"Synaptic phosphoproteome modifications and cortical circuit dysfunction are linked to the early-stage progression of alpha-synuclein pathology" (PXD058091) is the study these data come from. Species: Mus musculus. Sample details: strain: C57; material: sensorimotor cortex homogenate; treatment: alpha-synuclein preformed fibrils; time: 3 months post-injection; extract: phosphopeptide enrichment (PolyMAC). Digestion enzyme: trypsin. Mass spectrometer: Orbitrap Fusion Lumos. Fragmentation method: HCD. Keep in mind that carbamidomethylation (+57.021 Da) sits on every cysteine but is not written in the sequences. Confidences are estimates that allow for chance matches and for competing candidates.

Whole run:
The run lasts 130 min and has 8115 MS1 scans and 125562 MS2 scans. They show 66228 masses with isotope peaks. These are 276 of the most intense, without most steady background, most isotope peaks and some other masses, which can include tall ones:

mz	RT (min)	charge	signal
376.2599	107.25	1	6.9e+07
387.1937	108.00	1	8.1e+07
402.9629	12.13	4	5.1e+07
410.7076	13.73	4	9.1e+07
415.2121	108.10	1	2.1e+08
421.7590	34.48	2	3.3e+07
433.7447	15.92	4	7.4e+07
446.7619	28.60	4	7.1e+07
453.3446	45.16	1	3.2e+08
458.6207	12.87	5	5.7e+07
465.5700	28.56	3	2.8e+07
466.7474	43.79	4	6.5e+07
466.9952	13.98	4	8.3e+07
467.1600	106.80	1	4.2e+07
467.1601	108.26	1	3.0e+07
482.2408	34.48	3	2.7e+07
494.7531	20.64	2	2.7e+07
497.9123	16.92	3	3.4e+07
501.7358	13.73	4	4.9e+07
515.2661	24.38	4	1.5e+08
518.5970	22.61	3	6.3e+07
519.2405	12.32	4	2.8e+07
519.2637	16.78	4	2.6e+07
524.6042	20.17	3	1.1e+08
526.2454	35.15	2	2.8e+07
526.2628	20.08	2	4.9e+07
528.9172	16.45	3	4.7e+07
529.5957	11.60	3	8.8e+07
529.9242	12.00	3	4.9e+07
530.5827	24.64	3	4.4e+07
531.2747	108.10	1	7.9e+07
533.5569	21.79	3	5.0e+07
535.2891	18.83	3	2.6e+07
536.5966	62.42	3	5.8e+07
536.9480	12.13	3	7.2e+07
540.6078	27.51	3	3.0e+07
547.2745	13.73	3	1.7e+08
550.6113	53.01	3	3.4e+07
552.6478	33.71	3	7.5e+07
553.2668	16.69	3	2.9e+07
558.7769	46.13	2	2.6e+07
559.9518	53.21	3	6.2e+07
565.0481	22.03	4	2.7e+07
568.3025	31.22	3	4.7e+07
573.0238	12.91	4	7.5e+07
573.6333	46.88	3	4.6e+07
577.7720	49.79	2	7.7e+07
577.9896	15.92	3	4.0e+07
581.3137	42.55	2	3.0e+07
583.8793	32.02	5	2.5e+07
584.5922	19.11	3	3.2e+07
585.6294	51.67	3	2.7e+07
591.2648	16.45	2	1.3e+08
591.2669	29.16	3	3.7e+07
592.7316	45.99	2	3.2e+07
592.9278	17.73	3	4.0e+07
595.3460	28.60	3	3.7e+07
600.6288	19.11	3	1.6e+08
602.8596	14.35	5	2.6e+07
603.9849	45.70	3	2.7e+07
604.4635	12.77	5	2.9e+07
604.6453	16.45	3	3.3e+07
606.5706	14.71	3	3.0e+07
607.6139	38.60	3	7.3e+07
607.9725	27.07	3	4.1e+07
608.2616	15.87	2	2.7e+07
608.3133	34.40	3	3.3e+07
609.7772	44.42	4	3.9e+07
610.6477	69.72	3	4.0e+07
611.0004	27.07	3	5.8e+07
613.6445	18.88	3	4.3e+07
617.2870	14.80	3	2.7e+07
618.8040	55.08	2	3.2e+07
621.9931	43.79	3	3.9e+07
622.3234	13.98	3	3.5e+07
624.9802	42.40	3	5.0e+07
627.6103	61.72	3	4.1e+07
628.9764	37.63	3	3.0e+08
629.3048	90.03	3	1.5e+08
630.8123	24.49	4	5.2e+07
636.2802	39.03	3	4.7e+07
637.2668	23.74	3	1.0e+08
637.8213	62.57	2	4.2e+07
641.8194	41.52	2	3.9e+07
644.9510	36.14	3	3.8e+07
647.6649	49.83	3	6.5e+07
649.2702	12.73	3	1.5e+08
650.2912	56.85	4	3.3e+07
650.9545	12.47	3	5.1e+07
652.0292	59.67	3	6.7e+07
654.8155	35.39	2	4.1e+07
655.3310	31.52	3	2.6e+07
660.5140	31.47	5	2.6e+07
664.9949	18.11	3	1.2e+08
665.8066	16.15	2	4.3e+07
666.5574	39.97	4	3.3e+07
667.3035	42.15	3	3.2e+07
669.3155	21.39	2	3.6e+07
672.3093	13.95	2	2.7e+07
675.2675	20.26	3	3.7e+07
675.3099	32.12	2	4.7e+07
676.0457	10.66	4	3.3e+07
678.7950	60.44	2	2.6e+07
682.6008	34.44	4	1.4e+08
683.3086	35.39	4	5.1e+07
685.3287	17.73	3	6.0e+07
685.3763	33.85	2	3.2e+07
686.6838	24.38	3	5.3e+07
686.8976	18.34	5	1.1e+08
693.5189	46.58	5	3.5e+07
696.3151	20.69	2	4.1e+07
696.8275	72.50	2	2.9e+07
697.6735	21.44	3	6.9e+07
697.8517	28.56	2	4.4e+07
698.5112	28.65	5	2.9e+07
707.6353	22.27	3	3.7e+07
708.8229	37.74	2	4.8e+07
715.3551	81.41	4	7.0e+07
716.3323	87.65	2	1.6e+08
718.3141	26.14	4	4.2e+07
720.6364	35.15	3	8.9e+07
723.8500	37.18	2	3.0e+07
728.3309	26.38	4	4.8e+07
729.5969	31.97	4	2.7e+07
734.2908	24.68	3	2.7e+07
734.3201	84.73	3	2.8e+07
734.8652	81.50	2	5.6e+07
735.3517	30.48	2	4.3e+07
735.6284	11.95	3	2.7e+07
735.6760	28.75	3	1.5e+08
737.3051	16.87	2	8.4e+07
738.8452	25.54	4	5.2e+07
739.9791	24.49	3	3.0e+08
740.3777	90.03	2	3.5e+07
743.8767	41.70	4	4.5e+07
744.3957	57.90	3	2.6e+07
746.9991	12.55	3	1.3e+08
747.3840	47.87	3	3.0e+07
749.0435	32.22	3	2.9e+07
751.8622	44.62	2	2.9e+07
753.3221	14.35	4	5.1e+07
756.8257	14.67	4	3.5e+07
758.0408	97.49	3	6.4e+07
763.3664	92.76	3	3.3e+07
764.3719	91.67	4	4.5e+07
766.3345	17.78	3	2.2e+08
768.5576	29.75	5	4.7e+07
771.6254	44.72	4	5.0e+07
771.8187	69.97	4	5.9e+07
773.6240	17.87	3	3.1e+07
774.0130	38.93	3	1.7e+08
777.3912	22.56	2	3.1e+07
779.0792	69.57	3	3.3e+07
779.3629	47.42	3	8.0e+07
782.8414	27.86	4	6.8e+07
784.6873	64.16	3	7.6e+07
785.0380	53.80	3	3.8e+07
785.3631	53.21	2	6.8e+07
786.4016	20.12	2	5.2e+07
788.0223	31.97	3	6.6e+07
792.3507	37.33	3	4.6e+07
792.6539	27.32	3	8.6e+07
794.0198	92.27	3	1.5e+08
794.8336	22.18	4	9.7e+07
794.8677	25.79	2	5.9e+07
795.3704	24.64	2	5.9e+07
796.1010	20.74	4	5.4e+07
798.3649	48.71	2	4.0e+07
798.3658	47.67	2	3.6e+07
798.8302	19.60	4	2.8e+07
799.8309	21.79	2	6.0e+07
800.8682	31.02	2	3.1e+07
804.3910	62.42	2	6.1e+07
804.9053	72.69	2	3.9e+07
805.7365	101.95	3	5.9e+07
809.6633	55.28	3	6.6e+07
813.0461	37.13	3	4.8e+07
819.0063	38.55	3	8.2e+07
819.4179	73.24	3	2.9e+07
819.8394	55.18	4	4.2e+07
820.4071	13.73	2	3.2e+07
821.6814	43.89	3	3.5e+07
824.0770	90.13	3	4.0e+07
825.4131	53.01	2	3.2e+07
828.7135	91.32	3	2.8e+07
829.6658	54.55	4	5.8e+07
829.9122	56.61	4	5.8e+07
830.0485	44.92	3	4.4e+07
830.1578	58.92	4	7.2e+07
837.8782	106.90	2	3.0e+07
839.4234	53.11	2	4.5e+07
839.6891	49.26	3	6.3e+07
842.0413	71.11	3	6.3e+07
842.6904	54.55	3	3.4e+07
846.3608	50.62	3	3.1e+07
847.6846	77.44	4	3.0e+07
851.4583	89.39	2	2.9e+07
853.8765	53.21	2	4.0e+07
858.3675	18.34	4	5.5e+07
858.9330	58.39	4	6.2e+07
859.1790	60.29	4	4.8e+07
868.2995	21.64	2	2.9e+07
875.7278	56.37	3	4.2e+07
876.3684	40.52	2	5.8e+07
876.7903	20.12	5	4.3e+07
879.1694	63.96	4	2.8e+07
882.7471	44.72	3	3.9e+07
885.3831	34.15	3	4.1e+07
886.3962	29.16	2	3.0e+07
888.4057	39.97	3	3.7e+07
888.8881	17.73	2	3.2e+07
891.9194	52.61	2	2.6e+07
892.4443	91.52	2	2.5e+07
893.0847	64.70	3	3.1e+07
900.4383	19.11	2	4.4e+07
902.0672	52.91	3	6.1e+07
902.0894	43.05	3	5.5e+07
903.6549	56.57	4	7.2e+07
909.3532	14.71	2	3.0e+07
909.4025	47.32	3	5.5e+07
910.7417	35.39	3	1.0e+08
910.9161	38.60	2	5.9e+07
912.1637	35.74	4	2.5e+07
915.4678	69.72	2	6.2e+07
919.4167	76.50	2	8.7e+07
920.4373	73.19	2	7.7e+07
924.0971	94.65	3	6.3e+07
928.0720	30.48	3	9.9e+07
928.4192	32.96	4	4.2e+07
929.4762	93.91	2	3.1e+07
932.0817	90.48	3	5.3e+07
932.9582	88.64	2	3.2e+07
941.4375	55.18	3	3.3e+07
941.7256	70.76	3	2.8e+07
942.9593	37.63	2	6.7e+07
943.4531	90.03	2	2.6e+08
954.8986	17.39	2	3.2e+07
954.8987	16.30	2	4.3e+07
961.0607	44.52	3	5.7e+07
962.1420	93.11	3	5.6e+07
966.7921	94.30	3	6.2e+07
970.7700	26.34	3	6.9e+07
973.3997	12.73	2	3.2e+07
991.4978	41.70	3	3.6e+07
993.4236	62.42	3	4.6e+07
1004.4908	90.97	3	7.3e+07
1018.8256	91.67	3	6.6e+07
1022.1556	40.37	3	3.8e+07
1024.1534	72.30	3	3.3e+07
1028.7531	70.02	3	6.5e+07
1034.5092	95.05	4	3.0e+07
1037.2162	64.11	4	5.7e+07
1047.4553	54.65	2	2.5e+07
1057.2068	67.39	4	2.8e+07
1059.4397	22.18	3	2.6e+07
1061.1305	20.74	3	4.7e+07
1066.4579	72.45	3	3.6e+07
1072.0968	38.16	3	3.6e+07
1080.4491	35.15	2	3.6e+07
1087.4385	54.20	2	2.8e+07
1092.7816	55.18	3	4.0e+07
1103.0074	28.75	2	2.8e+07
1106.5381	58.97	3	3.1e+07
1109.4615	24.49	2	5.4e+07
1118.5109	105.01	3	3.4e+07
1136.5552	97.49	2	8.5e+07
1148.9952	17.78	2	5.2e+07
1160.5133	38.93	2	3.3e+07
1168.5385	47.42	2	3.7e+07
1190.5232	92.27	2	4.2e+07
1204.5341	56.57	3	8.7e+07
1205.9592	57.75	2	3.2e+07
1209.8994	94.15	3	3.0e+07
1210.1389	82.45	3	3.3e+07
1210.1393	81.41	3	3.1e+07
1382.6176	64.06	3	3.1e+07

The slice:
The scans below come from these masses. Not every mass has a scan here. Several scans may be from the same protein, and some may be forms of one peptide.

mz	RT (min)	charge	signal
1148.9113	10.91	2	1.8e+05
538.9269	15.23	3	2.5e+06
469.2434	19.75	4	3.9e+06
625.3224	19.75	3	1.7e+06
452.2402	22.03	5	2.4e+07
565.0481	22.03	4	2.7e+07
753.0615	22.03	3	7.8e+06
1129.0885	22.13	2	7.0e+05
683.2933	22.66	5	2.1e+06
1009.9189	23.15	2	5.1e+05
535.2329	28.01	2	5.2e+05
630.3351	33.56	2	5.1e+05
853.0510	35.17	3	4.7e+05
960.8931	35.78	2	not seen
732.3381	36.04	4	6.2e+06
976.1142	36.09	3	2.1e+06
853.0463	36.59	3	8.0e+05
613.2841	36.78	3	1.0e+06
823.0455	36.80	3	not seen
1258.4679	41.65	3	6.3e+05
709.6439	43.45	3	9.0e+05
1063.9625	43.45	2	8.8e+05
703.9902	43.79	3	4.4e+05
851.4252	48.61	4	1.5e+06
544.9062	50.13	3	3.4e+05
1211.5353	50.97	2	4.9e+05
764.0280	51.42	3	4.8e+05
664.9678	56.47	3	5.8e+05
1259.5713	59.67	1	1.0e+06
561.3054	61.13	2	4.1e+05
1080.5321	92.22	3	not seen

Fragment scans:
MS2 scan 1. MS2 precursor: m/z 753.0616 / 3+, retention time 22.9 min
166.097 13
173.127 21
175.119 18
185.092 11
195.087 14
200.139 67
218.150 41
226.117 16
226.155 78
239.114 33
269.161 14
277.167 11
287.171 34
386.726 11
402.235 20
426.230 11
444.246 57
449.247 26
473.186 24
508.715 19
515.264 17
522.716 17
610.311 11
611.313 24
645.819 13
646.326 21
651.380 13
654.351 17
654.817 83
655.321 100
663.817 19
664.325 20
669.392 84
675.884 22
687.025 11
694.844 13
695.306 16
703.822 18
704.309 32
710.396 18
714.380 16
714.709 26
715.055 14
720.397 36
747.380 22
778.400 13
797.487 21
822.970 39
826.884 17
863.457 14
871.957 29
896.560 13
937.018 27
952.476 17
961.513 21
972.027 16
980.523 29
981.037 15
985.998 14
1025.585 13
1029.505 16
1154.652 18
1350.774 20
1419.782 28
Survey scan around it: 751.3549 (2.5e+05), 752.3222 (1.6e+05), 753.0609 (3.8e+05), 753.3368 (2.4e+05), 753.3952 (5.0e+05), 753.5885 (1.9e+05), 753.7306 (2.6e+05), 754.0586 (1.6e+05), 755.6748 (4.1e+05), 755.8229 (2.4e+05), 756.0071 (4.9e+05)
Peptide candidates:
  AKSPMPKS[Phospho]PVEEVKPKPEAK: high, 99%
Annotation:
m/z 185.092: int SP
m/z 200.139: b_2+
m/z 218.150: y_2+
m/z 226.155: int PK
m/z 269.161: b_3-H2O+
m/z 287.171: b_3+
m/z 426.230: y_4-H2O+
m/z 444.246: y_4+
m/z 515.264: b_5+
m/z 651.380: y_6-H2O+
m/z 669.392: y_6+
m/z 675.884: y_12++
m/z 710.396: y_13-H3PO4++
m/z 720.397: precursor-H3PO4+++
m/z 747.380: precursor-NH3+++
m/z 797.487: y_7+
m/z 822.970: y_15-H3PO4++
m/z 871.957: y_15++
m/z 896.560: y_8+
m/z 937.018: y_17-H3PO4++
m/z 980.523: y_18-H3PO4++
m/z 985.998: y_17++
m/z 1350.774: y_12+
m/z 1419.782: y_13-H3PO4+

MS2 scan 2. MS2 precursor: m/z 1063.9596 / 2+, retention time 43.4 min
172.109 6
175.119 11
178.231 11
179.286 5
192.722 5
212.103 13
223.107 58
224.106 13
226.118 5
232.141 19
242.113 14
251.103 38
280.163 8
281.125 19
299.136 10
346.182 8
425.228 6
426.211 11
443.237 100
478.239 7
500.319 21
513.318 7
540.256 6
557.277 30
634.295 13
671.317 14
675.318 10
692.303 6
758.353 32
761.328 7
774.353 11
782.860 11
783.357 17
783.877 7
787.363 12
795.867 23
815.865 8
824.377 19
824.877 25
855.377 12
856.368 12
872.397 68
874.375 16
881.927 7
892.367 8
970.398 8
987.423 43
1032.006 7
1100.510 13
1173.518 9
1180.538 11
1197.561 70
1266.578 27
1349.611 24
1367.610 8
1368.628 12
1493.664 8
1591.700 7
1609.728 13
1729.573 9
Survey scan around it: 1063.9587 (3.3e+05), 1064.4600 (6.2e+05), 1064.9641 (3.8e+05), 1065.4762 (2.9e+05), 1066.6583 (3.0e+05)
Peptide candidates:
  SYLGPGSTS[Phospho]PLDNSNNPNGR: fairly high, 95%
Annotation:
m/z 175.119: y_1+
m/z 212.103: int NP
m/z 223.107: a_2+
m/z 232.141: y_2+
m/z 242.113: int PGS
m/z 251.103: b_2+
m/z 299.136: int GPGS
m/z 346.182: y_3+
m/z 425.228: y_4-H2O+
m/z 426.211: y_4-NH3+
m/z 443.237: y_4+
m/z 540.256: y_5-NH3+
m/z 557.277: y_5+
m/z 671.317: y_6+
m/z 758.353: y_7+
m/z 855.377: y_8-NH3+
m/z 872.397: y_8+
m/z 970.398: y_9-NH3+
m/z 987.423: y_9+
m/z 1100.510: y_10+
m/z 1180.538: y_11-NH3+
m/z 1197.561: y_11+
m/z 1266.578: y_12-H3PO4+

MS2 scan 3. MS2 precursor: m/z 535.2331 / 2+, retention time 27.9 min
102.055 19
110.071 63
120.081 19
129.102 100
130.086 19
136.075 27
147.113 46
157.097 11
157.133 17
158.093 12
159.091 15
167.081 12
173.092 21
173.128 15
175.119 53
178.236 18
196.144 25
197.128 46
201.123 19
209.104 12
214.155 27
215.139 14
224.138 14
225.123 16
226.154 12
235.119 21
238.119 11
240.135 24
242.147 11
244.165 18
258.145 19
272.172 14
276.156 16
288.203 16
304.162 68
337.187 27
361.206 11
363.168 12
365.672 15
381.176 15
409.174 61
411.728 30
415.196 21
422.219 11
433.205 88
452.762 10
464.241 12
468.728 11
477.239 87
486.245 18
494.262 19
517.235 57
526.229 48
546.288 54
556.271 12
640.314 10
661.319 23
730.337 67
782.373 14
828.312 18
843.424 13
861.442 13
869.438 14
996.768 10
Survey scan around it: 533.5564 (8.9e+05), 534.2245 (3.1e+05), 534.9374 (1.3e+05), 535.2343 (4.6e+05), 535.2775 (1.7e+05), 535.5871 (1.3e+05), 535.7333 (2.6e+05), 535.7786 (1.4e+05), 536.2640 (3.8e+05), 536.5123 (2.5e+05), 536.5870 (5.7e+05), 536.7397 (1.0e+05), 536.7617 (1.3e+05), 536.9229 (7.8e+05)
Peptide candidates:
  QLS[Phospho]DIEER: high, 99%
Annotation:
m/z 102.055: Imm-E
m/z 158.093: y_1-NH3+
m/z 175.119: y_1+
m/z 214.155: a_2+
m/z 224.138: b_2-H2O+
m/z 225.123: b_2-NH3+
m/z 242.147: b_2+
m/z 304.162: y_2+
m/z 365.672: y_6-H3PO4++
m/z 415.196: y_3-H2O+
m/z 422.219: y_7-H3PO4++
m/z 433.205: y_3+
m/z 486.245: precursor-H3PO4++
m/z 526.229: precursor-H2O++
m/z 546.288: y_4+
m/z 661.319: y_5+
m/z 730.337: y_6-H3PO4+
m/z 828.312: y_6+
m/z 843.424: y_7-H3PO4+

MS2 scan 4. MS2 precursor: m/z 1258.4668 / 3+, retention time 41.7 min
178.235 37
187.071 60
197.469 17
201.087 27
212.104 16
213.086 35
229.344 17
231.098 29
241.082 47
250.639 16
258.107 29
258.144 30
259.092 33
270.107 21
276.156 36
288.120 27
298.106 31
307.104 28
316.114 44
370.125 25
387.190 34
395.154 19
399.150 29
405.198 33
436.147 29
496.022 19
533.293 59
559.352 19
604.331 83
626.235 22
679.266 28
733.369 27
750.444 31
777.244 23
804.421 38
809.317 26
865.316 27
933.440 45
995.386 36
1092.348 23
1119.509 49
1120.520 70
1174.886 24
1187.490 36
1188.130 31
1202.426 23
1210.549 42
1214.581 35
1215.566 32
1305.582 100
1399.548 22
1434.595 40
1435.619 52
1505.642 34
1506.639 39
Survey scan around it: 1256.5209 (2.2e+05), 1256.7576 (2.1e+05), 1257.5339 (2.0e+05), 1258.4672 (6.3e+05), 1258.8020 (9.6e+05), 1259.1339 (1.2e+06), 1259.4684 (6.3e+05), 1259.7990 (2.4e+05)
Peptide candidates:
  EGS[Phospho]S[Phospho]EKDEGEQEEEEGETEAEGEGEEAEAKEEK: low, 55%
  EGSS[Phospho]EKDEGEQEEEEGET[Phospho]EAEGEGEEAEAKEEK: very low, 20%
  EGS[Phospho]SEKDEGEQEEEEGET[Phospho]EAEGEGEEAEAKEEK: very low, 15%
The fragments leave the site open.
Annotation (top candidate):
m/z 187.071: b_2+
m/z 258.107: int AEG
m/z 258.144: y_2-H2O+
m/z 270.107: int GET-H2O
m/z 276.156: y_2+
m/z 288.120: int GET
m/z 316.114: int EGE
m/z 387.190: y_3-H2O+
m/z 405.198: y_3+
m/z 533.293: y_4+
m/z 604.331: y_5+
m/z 733.369: y_6+
m/z 804.421: y_7+
m/z 933.440: y_8+
m/z 1119.509: y_10+
m/z 1305.582: y_12+
m/z 1434.595: y_13+
m/z 1505.642: y_14+
m/z 1506.639: y_14+ M+1

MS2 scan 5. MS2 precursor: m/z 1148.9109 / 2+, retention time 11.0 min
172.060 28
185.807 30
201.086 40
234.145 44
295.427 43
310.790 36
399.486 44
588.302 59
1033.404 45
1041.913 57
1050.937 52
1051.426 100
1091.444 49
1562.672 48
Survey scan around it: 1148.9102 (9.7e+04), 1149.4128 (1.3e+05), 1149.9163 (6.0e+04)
Peptide candidates:
  AEEEGGSEEEGS[Phospho]DRS[Phospho]PQESK: low, 40%
  AEEEGGS[Phospho]EEEGSDRS[Phospho]PQESK: very low, 20%
  other: low, 40%
The fragments leave the site open.
Annotation (top candidate):
m/z 201.086: b_2+
m/z 234.145: y_2+
m/z 588.302: y_5+

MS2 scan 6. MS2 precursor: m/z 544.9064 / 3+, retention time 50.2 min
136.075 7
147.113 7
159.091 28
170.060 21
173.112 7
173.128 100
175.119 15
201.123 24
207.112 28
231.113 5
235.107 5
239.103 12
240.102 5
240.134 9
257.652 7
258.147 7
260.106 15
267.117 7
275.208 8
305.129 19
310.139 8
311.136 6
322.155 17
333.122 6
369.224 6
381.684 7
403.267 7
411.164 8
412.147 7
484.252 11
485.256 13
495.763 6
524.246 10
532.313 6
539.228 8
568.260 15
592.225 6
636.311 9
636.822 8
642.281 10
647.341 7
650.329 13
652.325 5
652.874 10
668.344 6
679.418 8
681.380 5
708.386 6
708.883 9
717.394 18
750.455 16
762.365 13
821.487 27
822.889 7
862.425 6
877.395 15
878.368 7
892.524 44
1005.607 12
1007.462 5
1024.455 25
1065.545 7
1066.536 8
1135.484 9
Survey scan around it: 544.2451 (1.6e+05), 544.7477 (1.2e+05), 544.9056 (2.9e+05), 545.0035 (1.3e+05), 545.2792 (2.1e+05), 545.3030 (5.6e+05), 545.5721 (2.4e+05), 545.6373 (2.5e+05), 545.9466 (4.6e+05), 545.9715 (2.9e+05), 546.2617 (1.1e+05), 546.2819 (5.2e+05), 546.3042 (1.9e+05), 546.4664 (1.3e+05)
Peptide candidates:
  WYMQFDDDEKQK: high, 99%
Annotation:
m/z 136.075: Imm-Y
m/z 147.113: y_1+
m/z 159.091: Imm-W
m/z 257.652: y_4-H2O++
m/z 258.147: y_2-NH3+
m/z 322.155: a_2+
m/z 381.684: y_6++
m/z 403.267: y_3+
m/z 532.313: y_4+
m/z 539.228: precursor-NH3+++
m/z 568.260: y_9-NH3++
m/z 592.225: b_4-NH3+
m/z 642.281: y_10++
m/z 647.341: y_5+
m/z 762.365: y_6+
m/z 877.395: y_7+
m/z 1024.455: y_8+
m/z 1135.484: y_9-NH3+

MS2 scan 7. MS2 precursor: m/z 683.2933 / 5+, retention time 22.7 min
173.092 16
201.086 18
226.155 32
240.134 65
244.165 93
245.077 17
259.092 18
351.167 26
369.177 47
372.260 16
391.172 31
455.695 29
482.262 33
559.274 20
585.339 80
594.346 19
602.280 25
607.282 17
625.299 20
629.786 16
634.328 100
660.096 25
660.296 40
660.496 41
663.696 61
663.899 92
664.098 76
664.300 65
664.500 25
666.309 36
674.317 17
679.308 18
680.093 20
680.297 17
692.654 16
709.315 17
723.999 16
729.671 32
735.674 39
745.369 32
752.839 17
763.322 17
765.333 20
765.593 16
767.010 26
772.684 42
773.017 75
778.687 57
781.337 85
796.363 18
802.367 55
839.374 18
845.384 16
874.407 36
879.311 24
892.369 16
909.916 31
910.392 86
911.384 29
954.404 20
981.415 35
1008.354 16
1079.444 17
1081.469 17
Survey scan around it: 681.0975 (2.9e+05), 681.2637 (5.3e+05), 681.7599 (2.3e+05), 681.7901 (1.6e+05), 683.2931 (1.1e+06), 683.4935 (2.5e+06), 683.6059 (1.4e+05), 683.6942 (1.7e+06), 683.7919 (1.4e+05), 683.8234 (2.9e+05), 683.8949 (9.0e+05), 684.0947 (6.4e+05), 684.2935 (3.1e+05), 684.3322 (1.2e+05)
Peptide candidates: none found

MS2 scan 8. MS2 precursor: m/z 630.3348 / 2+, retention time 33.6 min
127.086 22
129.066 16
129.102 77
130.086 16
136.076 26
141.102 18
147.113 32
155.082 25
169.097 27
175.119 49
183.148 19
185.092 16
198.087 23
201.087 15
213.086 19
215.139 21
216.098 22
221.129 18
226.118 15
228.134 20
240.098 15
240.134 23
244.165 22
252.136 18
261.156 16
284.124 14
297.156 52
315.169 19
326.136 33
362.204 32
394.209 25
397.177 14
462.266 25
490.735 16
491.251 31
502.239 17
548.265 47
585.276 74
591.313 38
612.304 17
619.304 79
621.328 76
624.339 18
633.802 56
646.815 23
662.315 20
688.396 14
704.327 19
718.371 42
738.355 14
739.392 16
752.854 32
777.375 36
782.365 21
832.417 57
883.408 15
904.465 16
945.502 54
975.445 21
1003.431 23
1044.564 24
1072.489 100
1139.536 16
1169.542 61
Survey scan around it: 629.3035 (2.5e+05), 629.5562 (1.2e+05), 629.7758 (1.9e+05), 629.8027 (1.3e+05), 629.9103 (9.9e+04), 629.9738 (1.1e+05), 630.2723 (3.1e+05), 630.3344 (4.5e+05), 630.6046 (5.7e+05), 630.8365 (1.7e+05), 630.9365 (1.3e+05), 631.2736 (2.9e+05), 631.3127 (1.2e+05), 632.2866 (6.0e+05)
Peptide candidates:
  QSVLNVAGETGGK: high, 99%
Annotation:
m/z 129.102: y_1-H2O+
m/z 130.086: y_1-NH3+
m/z 147.113: y_1+
m/z 198.087: b_2-H2O+
m/z 216.098: b_2+
m/z 228.134: int VAG
m/z 261.156: y_3+
m/z 297.156: b_3-H2O+
m/z 315.169: b_3+
m/z 362.204: y_4+
m/z 491.251: y_5+
m/z 548.265: y_6+
m/z 619.304: y_7+
m/z 621.328: precursor-H2O++
m/z 624.339: b_6-NH3+
m/z 718.371: y_8+
m/z 832.417: y_9+
m/z 945.502: y_10+
m/z 1044.564: y_11+

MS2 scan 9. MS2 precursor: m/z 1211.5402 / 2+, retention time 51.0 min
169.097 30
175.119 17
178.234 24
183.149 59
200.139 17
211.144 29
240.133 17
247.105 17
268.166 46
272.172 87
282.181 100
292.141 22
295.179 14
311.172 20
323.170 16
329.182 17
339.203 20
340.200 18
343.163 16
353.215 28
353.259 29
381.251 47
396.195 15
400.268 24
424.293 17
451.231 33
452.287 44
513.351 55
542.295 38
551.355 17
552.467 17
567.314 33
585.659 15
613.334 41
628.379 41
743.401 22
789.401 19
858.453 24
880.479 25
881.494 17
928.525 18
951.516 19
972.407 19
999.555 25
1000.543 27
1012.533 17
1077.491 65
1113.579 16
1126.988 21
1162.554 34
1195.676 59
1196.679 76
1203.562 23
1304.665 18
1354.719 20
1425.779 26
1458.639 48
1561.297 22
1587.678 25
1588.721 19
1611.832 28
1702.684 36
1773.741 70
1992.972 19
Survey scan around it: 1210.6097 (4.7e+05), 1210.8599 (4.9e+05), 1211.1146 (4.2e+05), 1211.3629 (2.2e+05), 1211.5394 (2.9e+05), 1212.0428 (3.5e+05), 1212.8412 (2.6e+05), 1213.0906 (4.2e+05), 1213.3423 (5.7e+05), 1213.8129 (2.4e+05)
Peptide candidates:
  AVPIAVADEGES[Phospho]ESEDDDLKPR: medium, 75%
  AVPIAVADEGESES[Phospho]EDDDLKPR: very low, 20%
The fragments leave the site open.
Annotation (top candidate):
m/z 175.119: y_1+
m/z 268.166: b_3+
m/z 272.172: y_2+
m/z 282.181: int PIA
m/z 381.251: b_4+
m/z 400.268: y_3+
m/z 424.293: a_5+
m/z 452.287: b_5+
m/z 513.351: y_4+
m/z 551.355: b_6+
m/z 567.314: int PIAVAD
m/z 628.379: y_5+
m/z 743.401: y_6+
m/z 1077.491: y_20-H3PO4++
m/z 1162.554: precursor-H3PO4++
m/z 1458.639: y_13-H3PO4+
m/z 1587.678: y_14-H3PO4+
m/z 1773.741: y_16-H3PO4+

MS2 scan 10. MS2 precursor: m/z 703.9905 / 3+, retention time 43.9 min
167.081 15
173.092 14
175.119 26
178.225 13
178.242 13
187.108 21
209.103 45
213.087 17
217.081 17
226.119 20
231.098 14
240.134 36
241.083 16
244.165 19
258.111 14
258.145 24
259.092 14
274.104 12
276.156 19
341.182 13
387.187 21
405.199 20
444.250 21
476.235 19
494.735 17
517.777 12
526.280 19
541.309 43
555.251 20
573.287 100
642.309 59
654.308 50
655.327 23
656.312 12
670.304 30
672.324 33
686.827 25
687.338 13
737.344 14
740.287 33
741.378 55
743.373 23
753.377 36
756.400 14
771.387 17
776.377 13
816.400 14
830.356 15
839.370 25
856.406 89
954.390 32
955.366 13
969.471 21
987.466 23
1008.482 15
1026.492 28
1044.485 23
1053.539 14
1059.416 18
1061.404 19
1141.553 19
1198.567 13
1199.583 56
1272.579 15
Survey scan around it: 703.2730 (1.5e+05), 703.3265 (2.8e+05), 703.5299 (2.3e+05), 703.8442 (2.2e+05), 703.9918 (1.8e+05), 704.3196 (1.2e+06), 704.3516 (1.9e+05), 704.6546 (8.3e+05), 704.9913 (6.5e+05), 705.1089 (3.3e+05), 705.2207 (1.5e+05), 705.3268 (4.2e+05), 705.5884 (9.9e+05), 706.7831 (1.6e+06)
Peptide candidates:
  EEEKGVVTNGLDVS[Phospho]PAEEK: high, 99%
Annotation:
m/z 231.098: a_2+
m/z 241.083: b_2-H2O+
m/z 258.145: y_2-H2O+
m/z 259.092: b_2+
m/z 276.156: y_2+
m/z 387.187: y_3-H2O+
m/z 405.199: y_3+
m/z 476.235: y_4+
m/z 555.251: b_5-H2O+
m/z 573.287: y_5+
m/z 642.309: y_6-H3PO4+
m/z 654.308: b_6-H2O+
m/z 670.304: y_12++
m/z 672.324: b_6+
m/z 740.287: y_6+
m/z 741.378: y_7-H3PO4+
m/z 753.377: b_7-H2O+
m/z 771.387: b_7+
m/z 839.370: y_7+
m/z 856.406: y_8-H3PO4+
m/z 954.390: y_8+
m/z 969.471: b_9-NH3+
m/z 1026.492: b_10-NH3+

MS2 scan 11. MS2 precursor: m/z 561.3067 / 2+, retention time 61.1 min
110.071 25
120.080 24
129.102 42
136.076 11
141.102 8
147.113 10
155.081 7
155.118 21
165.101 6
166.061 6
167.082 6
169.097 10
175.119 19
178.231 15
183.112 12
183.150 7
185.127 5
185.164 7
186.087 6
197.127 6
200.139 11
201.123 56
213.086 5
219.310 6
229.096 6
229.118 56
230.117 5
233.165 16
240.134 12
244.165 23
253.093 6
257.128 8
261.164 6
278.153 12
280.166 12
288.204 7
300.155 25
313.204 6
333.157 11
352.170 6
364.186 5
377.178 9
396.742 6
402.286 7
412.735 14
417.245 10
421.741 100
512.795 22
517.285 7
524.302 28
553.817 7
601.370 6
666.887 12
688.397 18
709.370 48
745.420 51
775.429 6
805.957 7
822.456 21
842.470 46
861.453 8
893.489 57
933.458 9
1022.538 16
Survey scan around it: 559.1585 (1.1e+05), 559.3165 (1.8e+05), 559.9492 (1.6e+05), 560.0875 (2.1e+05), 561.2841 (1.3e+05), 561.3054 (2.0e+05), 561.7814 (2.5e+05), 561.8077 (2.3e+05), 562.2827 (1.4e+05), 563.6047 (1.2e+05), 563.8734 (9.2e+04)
Peptide candidates:
  VEALGQFVMK: high, 99%
Annotation:
m/z 120.080: Imm-F
m/z 129.102: y_1-H2O+
m/z 147.113: y_1+
m/z 201.123: a_2+
m/z 229.118: b_2+
m/z 278.153: y_2+
m/z 300.155: b_3+
m/z 333.157: int GQF
m/z 709.370: y_6+
m/z 822.456: y_7+
m/z 893.489: y_8+
m/z 1022.538: y_9+

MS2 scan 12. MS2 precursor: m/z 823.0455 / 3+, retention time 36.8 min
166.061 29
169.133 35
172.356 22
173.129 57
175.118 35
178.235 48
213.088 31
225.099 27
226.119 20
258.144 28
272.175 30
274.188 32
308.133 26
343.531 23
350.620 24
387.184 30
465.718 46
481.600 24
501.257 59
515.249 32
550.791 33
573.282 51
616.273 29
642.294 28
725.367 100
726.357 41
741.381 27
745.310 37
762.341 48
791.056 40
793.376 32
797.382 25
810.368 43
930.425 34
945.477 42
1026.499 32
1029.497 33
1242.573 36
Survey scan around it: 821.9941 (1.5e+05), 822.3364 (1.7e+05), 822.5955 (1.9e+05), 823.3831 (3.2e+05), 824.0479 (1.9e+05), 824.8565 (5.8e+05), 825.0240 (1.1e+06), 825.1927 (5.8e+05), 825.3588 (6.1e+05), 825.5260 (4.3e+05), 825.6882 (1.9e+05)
Peptide candidates:
  GSGREEEKGVVTNGLDVS[Phospho]PAEEK: fairly high, 90%
Annotation:
m/z 258.144: y_2-H2O+
m/z 387.184: y_3-H2O+
m/z 465.718: b_9++
m/z 515.249: b_10++
m/z 573.282: y_5+
m/z 616.273: b_6+
m/z 741.381: y_7-H3PO4+
m/z 745.310: b_7+
m/z 930.425: b_9+
m/z 1026.499: y_10-H3PO4+
m/z 1029.497: b_10+

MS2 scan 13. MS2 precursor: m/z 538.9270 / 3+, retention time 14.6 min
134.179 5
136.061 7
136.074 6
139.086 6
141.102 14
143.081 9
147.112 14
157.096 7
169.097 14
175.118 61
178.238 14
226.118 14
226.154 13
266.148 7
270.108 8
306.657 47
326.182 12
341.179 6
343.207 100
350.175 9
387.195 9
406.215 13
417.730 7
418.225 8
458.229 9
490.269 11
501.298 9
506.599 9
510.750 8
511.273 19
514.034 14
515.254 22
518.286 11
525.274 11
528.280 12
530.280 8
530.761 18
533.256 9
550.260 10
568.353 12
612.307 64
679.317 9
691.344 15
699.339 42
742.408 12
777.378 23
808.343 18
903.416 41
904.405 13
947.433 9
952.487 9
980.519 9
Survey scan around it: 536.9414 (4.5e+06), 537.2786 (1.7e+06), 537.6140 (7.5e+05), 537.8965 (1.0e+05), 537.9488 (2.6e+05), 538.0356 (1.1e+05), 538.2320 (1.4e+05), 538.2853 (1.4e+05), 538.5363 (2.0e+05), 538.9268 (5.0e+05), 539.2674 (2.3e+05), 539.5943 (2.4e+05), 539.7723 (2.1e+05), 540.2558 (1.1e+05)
Peptide candidates:
  RATDAPSEFGKVT[Phospho]R: medium, 70%
  RATDAPS[Phospho]EFGKVTR: very low, 5%
  other: very low, 25%
The fragments leave the site open.
Annotation (top candidate):
m/z 175.118: y_1+
m/z 306.657: b_6++
m/z 350.175: b_7++
m/z 515.254: b_5+
m/z 612.307: b_6+
m/z 699.339: b_7+

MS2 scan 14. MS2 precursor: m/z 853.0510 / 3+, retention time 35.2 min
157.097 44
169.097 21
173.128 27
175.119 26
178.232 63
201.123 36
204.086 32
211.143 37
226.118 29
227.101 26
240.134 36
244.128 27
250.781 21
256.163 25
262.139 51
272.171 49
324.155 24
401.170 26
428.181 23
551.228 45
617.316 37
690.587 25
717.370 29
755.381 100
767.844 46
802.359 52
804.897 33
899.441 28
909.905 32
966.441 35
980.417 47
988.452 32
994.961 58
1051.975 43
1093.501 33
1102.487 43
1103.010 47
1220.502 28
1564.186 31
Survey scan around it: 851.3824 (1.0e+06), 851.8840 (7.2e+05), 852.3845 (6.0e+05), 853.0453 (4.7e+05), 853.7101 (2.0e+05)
Peptide candidates:
  GVVTNGLDVS[Phospho]PAEEKKGEDSSDDK at M+1: fairly high, 90%
Annotation:
m/z 157.097: b_2+
m/z 244.128: y_2-H2O+
m/z 256.163: b_3+
m/z 262.139: y_2+
m/z 551.228: y_5+
m/z 767.844: y_14++
m/z 802.359: y_15-H3PO4++
m/z 980.417: y_9+
m/z 994.961: b_19-NH3++
m/z 1102.487: b_11-NH3+

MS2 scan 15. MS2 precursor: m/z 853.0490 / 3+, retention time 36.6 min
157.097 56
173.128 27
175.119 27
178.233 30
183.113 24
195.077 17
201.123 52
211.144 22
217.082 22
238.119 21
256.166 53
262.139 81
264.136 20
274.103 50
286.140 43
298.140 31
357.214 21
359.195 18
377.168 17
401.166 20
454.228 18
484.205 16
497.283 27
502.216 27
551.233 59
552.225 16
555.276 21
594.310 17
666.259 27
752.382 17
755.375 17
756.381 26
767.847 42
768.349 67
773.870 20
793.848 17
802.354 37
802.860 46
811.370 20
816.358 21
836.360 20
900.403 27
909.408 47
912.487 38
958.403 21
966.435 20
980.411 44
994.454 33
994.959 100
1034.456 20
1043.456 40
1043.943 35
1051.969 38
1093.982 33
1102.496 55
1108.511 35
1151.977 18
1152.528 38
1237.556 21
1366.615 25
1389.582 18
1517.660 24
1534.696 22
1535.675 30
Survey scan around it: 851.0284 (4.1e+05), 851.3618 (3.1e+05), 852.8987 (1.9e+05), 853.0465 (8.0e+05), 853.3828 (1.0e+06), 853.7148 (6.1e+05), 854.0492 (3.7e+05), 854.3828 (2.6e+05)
Peptide candidates:
  GVVTN[Deamidated]GLDVS[Phospho]PAEEKKGEDSSDDK: fairly high, 90%
Annotation:
m/z 157.097: b_2+
m/z 173.128: int VT-CO
m/z 183.113: int VT-H2O
m/z 201.123: int VT
m/z 217.082: int TN[Deamidated]
m/z 256.166: b_3+
m/z 262.139: y_2+
m/z 274.103: int TN[Deamidated]G
m/z 286.140: int N[Deamidated]GL
m/z 298.140: int PAE
m/z 357.214: b_4+
m/z 377.168: y_3+
m/z 401.166: int N[Deamidated]GLD
m/z 454.228: b_5-H2O+
m/z 551.233: y_5+
m/z 555.276: int PAEEK
m/z 666.259: y_6+
m/z 767.847: y_14++
m/z 768.349: y_14++ M+1
m/z 802.354: y_15-H3PO4++
m/z 802.860: y_15-H3PO4++ M+1
m/z 909.408: y_17-H3PO4++
m/z 958.403: y_17++
m/z 980.411: y_9+
m/z 994.454: y_19-H3PO4++
m/z 994.959: b_19-H2O++
m/z 1034.456: y_19-H2O++
m/z 1043.456: y_19++
m/z 1051.969: y_20-H3PO4++
m/z 1102.496: b_11-H2O+
m/z 1108.511: y_10+
m/z 1237.556: y_11+
m/z 1366.615: y_12+
m/z 1517.660: y_14-NH3+
m/z 1534.696: y_14+

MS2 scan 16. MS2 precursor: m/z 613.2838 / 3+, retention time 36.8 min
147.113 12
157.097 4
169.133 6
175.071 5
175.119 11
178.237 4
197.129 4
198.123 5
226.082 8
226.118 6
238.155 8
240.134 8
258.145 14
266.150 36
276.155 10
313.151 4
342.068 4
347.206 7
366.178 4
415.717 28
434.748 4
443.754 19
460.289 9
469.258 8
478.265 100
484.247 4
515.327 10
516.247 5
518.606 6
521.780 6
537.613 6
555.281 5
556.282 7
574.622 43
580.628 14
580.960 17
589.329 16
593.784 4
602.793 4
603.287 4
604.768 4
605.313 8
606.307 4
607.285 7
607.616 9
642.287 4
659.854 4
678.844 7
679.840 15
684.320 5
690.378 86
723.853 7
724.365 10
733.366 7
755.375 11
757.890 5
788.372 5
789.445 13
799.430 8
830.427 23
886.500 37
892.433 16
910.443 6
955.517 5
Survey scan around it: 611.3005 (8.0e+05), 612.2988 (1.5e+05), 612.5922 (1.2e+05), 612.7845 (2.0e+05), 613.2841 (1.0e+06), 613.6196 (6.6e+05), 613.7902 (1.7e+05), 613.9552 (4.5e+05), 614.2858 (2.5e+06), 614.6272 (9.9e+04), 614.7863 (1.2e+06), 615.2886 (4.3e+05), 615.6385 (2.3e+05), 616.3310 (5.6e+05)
Peptide candidates:
  EGS[Phospho]KEFIHPQSIEEK: high, 99%
Annotation:
m/z 147.113: y_1+
m/z 258.145: y_2-H2O+
m/z 276.155: y_2+
m/z 415.717: y_7++
m/z 484.247: y_8++
m/z 580.628: precursor-H3PO4+++
m/z 580.960: precursor-H3PO4+++ M+1
m/z 605.313: y_5+
m/z 607.285: precursor-H2O+++
m/z 607.616: precursor-H2O+++ M+1
m/z 678.844: y_11++
m/z 733.366: y_6+
m/z 830.427: y_7+
m/z 910.443: b_8-H3PO4+

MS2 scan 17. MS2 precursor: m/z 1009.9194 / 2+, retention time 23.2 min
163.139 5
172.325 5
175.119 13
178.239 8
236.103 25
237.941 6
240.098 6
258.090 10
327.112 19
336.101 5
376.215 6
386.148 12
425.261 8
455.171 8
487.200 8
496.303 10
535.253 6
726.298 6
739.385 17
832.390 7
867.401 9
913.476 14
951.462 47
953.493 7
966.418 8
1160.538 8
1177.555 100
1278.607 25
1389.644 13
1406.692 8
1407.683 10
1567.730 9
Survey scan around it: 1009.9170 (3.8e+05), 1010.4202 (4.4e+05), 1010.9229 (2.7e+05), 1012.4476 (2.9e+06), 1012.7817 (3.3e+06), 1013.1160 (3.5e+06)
Peptide candidates:
  STS[Phospho]PCQTPEPDNEAHIR: medium, 75%
  S[Phospho]TSPCQTPEPDNEAHIR: very low, 15%
  ST[Phospho]SPCQTPEPDNEAHIR: very low, 10%
The fragments leave the site open.
Annotation (top candidate):
m/z 175.119: y_1+
m/z 258.090: int PC
m/z 386.148: int PCQ
m/z 425.261: y_3+
m/z 487.200: int PCQT
m/z 496.303: y_4+
m/z 739.385: y_6+
m/z 832.390: y_14++
m/z 951.462: y_8+
m/z 966.418: y_16++
m/z 1160.538: y_10-NH3+
m/z 1177.555: y_10+
m/z 1278.607: y_11+
m/z 1389.644: y_12-NH3+
m/z 1406.692: y_12+
m/z 1407.683: y_12+ M+1

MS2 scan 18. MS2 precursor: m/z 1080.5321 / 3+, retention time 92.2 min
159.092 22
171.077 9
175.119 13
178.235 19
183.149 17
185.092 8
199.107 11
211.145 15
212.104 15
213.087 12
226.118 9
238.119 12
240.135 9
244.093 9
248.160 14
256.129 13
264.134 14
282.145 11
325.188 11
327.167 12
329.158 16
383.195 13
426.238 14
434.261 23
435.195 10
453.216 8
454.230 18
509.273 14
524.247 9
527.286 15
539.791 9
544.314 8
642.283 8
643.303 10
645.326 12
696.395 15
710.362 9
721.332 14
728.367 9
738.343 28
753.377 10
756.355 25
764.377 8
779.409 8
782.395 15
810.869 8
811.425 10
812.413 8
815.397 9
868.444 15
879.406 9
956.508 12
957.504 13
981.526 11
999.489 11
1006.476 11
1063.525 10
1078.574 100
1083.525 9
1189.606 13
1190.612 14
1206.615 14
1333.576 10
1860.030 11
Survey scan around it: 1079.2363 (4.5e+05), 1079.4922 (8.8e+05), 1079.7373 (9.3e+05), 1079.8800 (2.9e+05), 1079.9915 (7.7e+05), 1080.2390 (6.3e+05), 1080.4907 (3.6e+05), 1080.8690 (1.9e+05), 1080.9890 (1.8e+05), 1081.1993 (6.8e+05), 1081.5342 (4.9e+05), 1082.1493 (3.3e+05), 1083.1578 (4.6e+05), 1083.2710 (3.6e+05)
Peptide candidates:
  SNT[Phospho]PTSSVPSAAVTPLNESLQPLGDYVSVTK: very low, 25%
  S[Phospho]NTPTSSVPSAAVTPLNESLQPLGDYVSVTK: very low, 15%
  SNTPTSS[Phospho]VPSAAVTPLNESLQPLGDYVSVTK: very low, 15%
  SNTPTSSVPSAAVT[Phospho]PLNESLQPLGDYVSVTK: very low, 10%
  other: very low, 35%
The fragments leave the site open.
Annotation (top candidate):
m/z 238.119: int PSA-H2O
m/z 248.160: y_2+
m/z 256.129: int PSA
m/z 325.188: int PLN
m/z 327.167: int PSAA
m/z 383.195: int PLGD
m/z 426.238: int TPLN
m/z 434.261: y_4+
m/z 454.230: int PLNE
m/z 527.286: int PSAAVT
m/z 539.791: y_10++
m/z 645.326: int PLGDYV
m/z 696.395: y_6+
m/z 756.355: b_8-H3PO4+
m/z 811.425: y_7+
m/z 868.444: y_8+
m/z 981.526: y_9+
m/z 1078.574: y_10+
m/z 1189.606: y_11-NH3+
m/z 1190.612: y_11-NH3+ M+1
m/z 1206.615: y_11+

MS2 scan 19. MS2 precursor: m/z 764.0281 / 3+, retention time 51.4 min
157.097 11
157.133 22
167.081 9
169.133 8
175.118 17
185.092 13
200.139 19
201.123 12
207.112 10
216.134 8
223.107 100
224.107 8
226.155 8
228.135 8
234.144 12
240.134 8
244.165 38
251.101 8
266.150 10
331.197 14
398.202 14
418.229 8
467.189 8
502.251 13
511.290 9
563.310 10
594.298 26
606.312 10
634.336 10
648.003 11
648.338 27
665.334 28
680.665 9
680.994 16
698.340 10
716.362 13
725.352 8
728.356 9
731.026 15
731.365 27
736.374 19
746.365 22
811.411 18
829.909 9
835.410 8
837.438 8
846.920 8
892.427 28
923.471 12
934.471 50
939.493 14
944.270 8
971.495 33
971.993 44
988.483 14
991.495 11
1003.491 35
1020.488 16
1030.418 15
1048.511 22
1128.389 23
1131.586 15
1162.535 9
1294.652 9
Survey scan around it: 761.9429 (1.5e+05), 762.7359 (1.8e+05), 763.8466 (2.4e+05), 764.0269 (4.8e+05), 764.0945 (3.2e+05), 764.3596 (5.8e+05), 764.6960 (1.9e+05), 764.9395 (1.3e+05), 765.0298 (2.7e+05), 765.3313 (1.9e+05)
Peptide candidates:
  SYPSVNIHYKS[Phospho]PTAAGFSQR: high, 99%
Annotation:
m/z 175.118: y_1+
m/z 223.107: a_2+
m/z 251.101: b_2+
m/z 398.202: int PSVN
m/z 502.251: y_10-H3PO4++
m/z 511.290: int PSVNI
m/z 594.298: y_5+
m/z 665.334: y_6+
m/z 716.362: y_13-H3PO4++
m/z 731.365: precursor-H3PO4+++
m/z 736.374: y_7+
m/z 934.471: y_9+
m/z 971.495: y_18-H3PO4++
m/z 971.993: y_18-H3PO4++ M+1
m/z 1003.491: y_10-H3PO4+
m/z 1020.488: y_18++
m/z 1131.586: y_11-H3PO4+
m/z 1294.652: y_12-H3PO4+

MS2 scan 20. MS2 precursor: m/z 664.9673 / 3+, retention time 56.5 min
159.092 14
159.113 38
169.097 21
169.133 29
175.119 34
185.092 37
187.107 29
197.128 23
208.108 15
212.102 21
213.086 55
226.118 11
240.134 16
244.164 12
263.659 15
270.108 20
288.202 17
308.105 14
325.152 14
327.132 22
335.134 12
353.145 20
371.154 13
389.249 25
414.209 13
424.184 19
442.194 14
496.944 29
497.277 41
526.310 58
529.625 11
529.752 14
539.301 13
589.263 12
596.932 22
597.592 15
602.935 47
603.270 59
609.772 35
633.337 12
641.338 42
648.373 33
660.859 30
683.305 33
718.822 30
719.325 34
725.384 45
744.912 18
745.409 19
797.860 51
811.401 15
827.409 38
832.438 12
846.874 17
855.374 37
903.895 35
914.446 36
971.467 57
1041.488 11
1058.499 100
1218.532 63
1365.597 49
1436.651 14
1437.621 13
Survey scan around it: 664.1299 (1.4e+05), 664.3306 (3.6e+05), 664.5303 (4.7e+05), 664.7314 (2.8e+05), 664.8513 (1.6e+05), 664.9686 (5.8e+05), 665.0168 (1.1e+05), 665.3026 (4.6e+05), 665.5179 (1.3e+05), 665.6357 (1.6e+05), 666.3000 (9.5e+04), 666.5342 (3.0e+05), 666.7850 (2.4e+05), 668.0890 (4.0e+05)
Peptide candidates:
  VSPDGTAFCSGSWDHTLR: high, 99%
Annotation:
m/z 159.092: Imm-W
m/z 159.113: a_2+
m/z 169.097: b_2-H2O+
m/z 175.119: y_1+
m/z 185.092: int SP
m/z 187.107: b_2+
m/z 213.086: int PD
m/z 263.659: y_4++
m/z 270.108: int PDG
m/z 288.202: y_2+
m/z 308.105: int FC
m/z 371.154: int PDGT
m/z 389.249: y_3+
m/z 414.209: y_6++
m/z 442.194: int PDGTA
m/z 526.310: y_4+
m/z 529.752: y_9++
m/z 589.263: int PDGTAF
m/z 602.935: y_16+++
m/z 603.270: y_16+++ M+1
m/z 609.772: y_10++
m/z 641.338: y_5+
m/z 683.305: y_11++
m/z 718.822: y_12++
m/z 719.325: y_12++ M+1
m/z 797.860: y_14++
m/z 827.409: y_6+
m/z 855.374: y_15++
m/z 903.895: y_16++
m/z 914.446: y_7+
m/z 971.467: y_8+
m/z 1041.488: y_9-NH3+
m/z 1058.499: y_9+
m/z 1218.532: y_10+
m/z 1365.597: y_11+
m/z 1436.651: y_12+

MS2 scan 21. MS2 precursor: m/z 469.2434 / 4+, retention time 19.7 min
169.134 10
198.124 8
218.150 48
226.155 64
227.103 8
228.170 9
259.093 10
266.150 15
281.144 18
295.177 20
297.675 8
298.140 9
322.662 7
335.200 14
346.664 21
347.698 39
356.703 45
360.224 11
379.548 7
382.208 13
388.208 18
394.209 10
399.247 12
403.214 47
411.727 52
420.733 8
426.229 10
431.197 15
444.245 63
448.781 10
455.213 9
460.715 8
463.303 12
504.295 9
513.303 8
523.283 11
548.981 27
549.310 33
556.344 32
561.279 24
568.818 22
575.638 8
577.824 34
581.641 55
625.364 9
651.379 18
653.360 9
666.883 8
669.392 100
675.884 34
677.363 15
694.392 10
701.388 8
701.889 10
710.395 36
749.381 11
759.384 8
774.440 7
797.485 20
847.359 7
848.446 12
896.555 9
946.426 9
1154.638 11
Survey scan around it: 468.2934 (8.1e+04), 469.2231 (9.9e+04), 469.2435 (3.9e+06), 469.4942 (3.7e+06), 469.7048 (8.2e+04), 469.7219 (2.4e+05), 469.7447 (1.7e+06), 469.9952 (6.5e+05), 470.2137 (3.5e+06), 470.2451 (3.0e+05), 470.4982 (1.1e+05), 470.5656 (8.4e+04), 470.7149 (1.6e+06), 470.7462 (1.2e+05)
Compared with scan 1, the neutral mass is about 383.22 Da lighter. Recurring here: scan 1's y_2+, y_4+, y_6+, y_7+, y_8+ and y_12++.
Peptide candidates:
  MPKS[Phospho]PVEEVKPKPEAK: high, 99%
Annotation:
m/z 218.150: y_2+
m/z 226.155: int PK
m/z 227.103: int PE
m/z 228.170: int VK
m/z 259.093: int EE
m/z 298.140: int PEA
m/z 335.200: y_6++
m/z 399.247: y_7++
m/z 444.245: y_4+
m/z 448.781: y_8++
m/z 455.213: int PVEE
m/z 504.295: y_9-H2O++
m/z 513.303: y_9++
m/z 568.818: y_10-H2O++
m/z 577.824: y_10++
m/z 581.641: y_15+++
m/z 651.379: y_6-H2O+
m/z 669.392: y_6+
m/z 675.884: y_12++
m/z 710.395: y_13-H3PO4++
m/z 759.384: y_13++
m/z 774.440: y_14-H3PO4++
m/z 797.485: y_7+
m/z 896.555: y_8+
m/z 1154.638: y_10+

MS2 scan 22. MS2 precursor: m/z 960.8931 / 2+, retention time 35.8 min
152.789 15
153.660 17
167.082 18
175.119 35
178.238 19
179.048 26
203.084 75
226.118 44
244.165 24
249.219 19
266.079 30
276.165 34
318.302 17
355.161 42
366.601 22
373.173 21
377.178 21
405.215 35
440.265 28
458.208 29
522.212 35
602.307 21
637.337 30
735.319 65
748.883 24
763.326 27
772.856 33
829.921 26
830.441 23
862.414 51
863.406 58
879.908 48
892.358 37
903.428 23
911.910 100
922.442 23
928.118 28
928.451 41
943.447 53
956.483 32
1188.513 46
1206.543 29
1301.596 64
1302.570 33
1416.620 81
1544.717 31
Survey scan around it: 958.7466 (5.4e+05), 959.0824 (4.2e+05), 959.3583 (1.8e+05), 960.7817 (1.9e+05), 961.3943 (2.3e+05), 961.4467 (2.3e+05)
Peptide candidates:
  M[Oxidation]MKDIS[Phospho]NLEENDETR: low, 50%
  MM[Oxidation]KDIS[Phospho]NLEENDETR: low, 50%
The fragments leave the site open.
Annotation (top candidate):
m/z 175.119: y_1+
m/z 276.165: y_2+
m/z 405.215: y_3+
m/z 458.208: b_4-CH4SO+
m/z 522.212: b_4+
m/z 763.326: y_6+
m/z 772.856: y_13-H3PO4++
m/z 892.358: y_7+
m/z 911.910: precursor-H3PO4++
m/z 1188.513: y_10-H3PO4+
m/z 1301.596: y_11-H3PO4+
m/z 1416.620: y_12-H3PO4+
m/z 1544.717: y_13-H3PO4+

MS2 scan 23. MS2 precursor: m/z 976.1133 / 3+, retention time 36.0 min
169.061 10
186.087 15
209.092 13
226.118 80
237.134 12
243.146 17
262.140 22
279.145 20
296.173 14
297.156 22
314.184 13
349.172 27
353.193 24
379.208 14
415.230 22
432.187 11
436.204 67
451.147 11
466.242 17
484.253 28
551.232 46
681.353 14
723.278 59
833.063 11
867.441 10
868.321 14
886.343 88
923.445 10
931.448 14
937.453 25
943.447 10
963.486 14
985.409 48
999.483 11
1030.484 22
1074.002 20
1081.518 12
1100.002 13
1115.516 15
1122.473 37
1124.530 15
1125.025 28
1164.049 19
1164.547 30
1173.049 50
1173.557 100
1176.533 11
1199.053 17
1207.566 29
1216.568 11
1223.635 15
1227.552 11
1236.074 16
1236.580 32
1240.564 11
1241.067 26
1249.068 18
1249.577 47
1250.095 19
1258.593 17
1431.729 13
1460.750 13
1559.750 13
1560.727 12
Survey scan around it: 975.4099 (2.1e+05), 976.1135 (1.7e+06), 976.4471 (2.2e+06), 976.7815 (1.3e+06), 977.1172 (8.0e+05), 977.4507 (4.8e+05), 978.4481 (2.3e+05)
Peptide candidates:
  ANKTS[Phospho]PTSGEGTRPGGIIHVYGDDSSDK: fairly high, 95%
Annotation:
m/z 169.061: b_2-NH3+
m/z 186.087: b_2+
m/z 237.134: int HV
m/z 243.146: int NK
m/z 262.140: y_2+
m/z 296.173: b_3-H2O+
m/z 297.156: b_3-NH3+
m/z 314.184: b_3+
m/z 349.172: y_3+
m/z 415.230: b_4+
m/z 436.204: y_4+
m/z 451.147: int YGDD
m/z 484.253: b_5-H3PO4+
m/z 551.232: y_5+
m/z 723.278: y_7+
m/z 868.321: y_8-H2O+
m/z 886.343: y_8+
m/z 937.453: y_18++
m/z 943.447: precursor-H3PO4+++
m/z 985.409: y_9+
m/z 1030.484: y_20++
m/z 1074.002: y_21++
m/z 1115.516: y_22-H2O++
m/z 1122.473: y_10+
m/z 1124.530: y_22++
m/z 1125.025: y_22++ M+1
m/z 1164.049: y_23-H2O++
m/z 1164.547: y_23-NH3++
m/z 1173.049: y_23++
m/z 1173.557: y_23++ M+1
m/z 1207.566: y_24-H3PO4++
m/z 1559.750: y_15+

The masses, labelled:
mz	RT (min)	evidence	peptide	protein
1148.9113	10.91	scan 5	AEEEGGSEEEGS[Phospho]DRS[Phospho]PQESK (only a guess)	Nefm, if the peptide is right
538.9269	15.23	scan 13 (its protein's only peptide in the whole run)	RATDAPSEFGKVT[Phospho]R (uncertain)	Gpr84, if the peptide is right (rests on one peptide)
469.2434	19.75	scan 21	MPKS[Phospho]PVEEVKPKPEAK	Nefm
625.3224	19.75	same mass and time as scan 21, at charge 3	MPKS[Phospho]PVEEVKPKPEAK	Nefm
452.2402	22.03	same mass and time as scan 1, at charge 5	AKSPMPKS[Phospho]PVEEVKPKPEAK	Nefm
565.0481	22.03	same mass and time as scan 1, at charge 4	AKSPMPKS[Phospho]PVEEVKPKPEAK	Nefm
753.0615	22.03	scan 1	AKSPMPKS[Phospho]PVEEVKPKPEAK	Nefm
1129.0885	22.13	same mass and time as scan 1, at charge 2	AKSPMPKS[Phospho]PVEEVKPKPEAK	Nefm
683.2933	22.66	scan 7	unassigned	-
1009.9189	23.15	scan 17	STS[Phospho]PCQTPEPDNEAHIR (site uncertain)	Usp20
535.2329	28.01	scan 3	QLS[Phospho]DIEER	Nefm
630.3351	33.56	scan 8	QSVLNVAGETGGK	Slc6a17
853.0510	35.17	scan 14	GVVTNGLDVS[Phospho]PAEEKKGEDSSDDK at M+1	Nefm
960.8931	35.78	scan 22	M[Oxidation]MKDIS[Phospho]NLEENDETR (site uncertain)	Slc6a17
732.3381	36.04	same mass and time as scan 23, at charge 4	ANKTS[Phospho]PTSGEGTRPGGIIHVYGDDSSDK	Mapk8ip3
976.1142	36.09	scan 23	ANKTS[Phospho]PTSGEGTRPGGIIHVYGDDSSDK	Mapk8ip3
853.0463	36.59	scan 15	GVVTN[Deamidated]GLDVS[Phospho]PAEEKKGEDSSDDK	Nefm
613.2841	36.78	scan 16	EGS[Phospho]KEFIHPQSIEEK	Ate1
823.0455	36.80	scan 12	GSGREEEKGVVTNGLDVS[Phospho]PAEEK	Nefm
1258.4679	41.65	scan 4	EGS[Phospho]S[Phospho]EKDEGEQEEEEGETEAEGEGEEAEAKEEK (site uncertain)	Nefm
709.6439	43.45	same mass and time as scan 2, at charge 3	SYLGPGSTS[Phospho]PLDNSNNPNGR	Slc6a17
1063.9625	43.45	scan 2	SYLGPGSTS[Phospho]PLDNSNNPNGR	Slc6a17
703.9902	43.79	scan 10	EEEKGVVTNGLDVS[Phospho]PAEEK	Nefm
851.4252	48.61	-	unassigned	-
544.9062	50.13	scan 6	WYMQFDDDEKQK	Ap2s1
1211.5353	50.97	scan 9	AVPIAVADEGES[Phospho]ESEDDDLKPR (site uncertain)	Usp20
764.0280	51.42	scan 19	SYPSVNIHYKS[Phospho]PTAAGFSQR	Mapk8ip3
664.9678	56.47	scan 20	VSPDGTAFCSGSWDHTLR	Gnb5
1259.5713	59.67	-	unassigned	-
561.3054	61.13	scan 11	VEALGQFVMK	Gnb5
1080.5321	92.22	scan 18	SNT[Phospho]PTSSVPSAAVTPLNESLQPLGDYVSVTK (only a guess)	Mapk8ip3, if the peptide is right

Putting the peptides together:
- Scans 1, 3, 4, 10, 12, 14, 15 and 21: 7 peptides of Neurofilament medium polypeptide (Nefm, P08553). These scans cover residues 342-349, 548-580, 603-622 and 752-783 of its 848 residues. Scan 5 may belong here too.
- Scans 2, 8 and 22: 3 peptides of Sodium-dependent neutral amino acid transporter SLC6A17 (Slc6a17, Q8BJI1). These scans cover residues 35-47, 660-674 and 693-712 of its 727 residues.
- Scans 9 and 17: 2 peptides of Ubiquitin carboxyl-terminal hydrolase 20 (Usp20, Q8C6M1). These scans cover residues 121-142 and 372-388 of its 916 residues.
- Scans 11 and 20: 2 peptides of Guanine nucleotide-binding protein subunit beta-5 (Gnb5, P62881). These scans cover residues 87-96 and 375-392 of its 395 residues.
- Scans 19 and 23: 2 peptides of C-Jun-amino-terminal kinase-interacting protein 3 (Mapk8ip3, Q9ESN9). These scans cover residues 593-612 and 1188-1215 of its 1337 residues. Scan 18 may belong here too.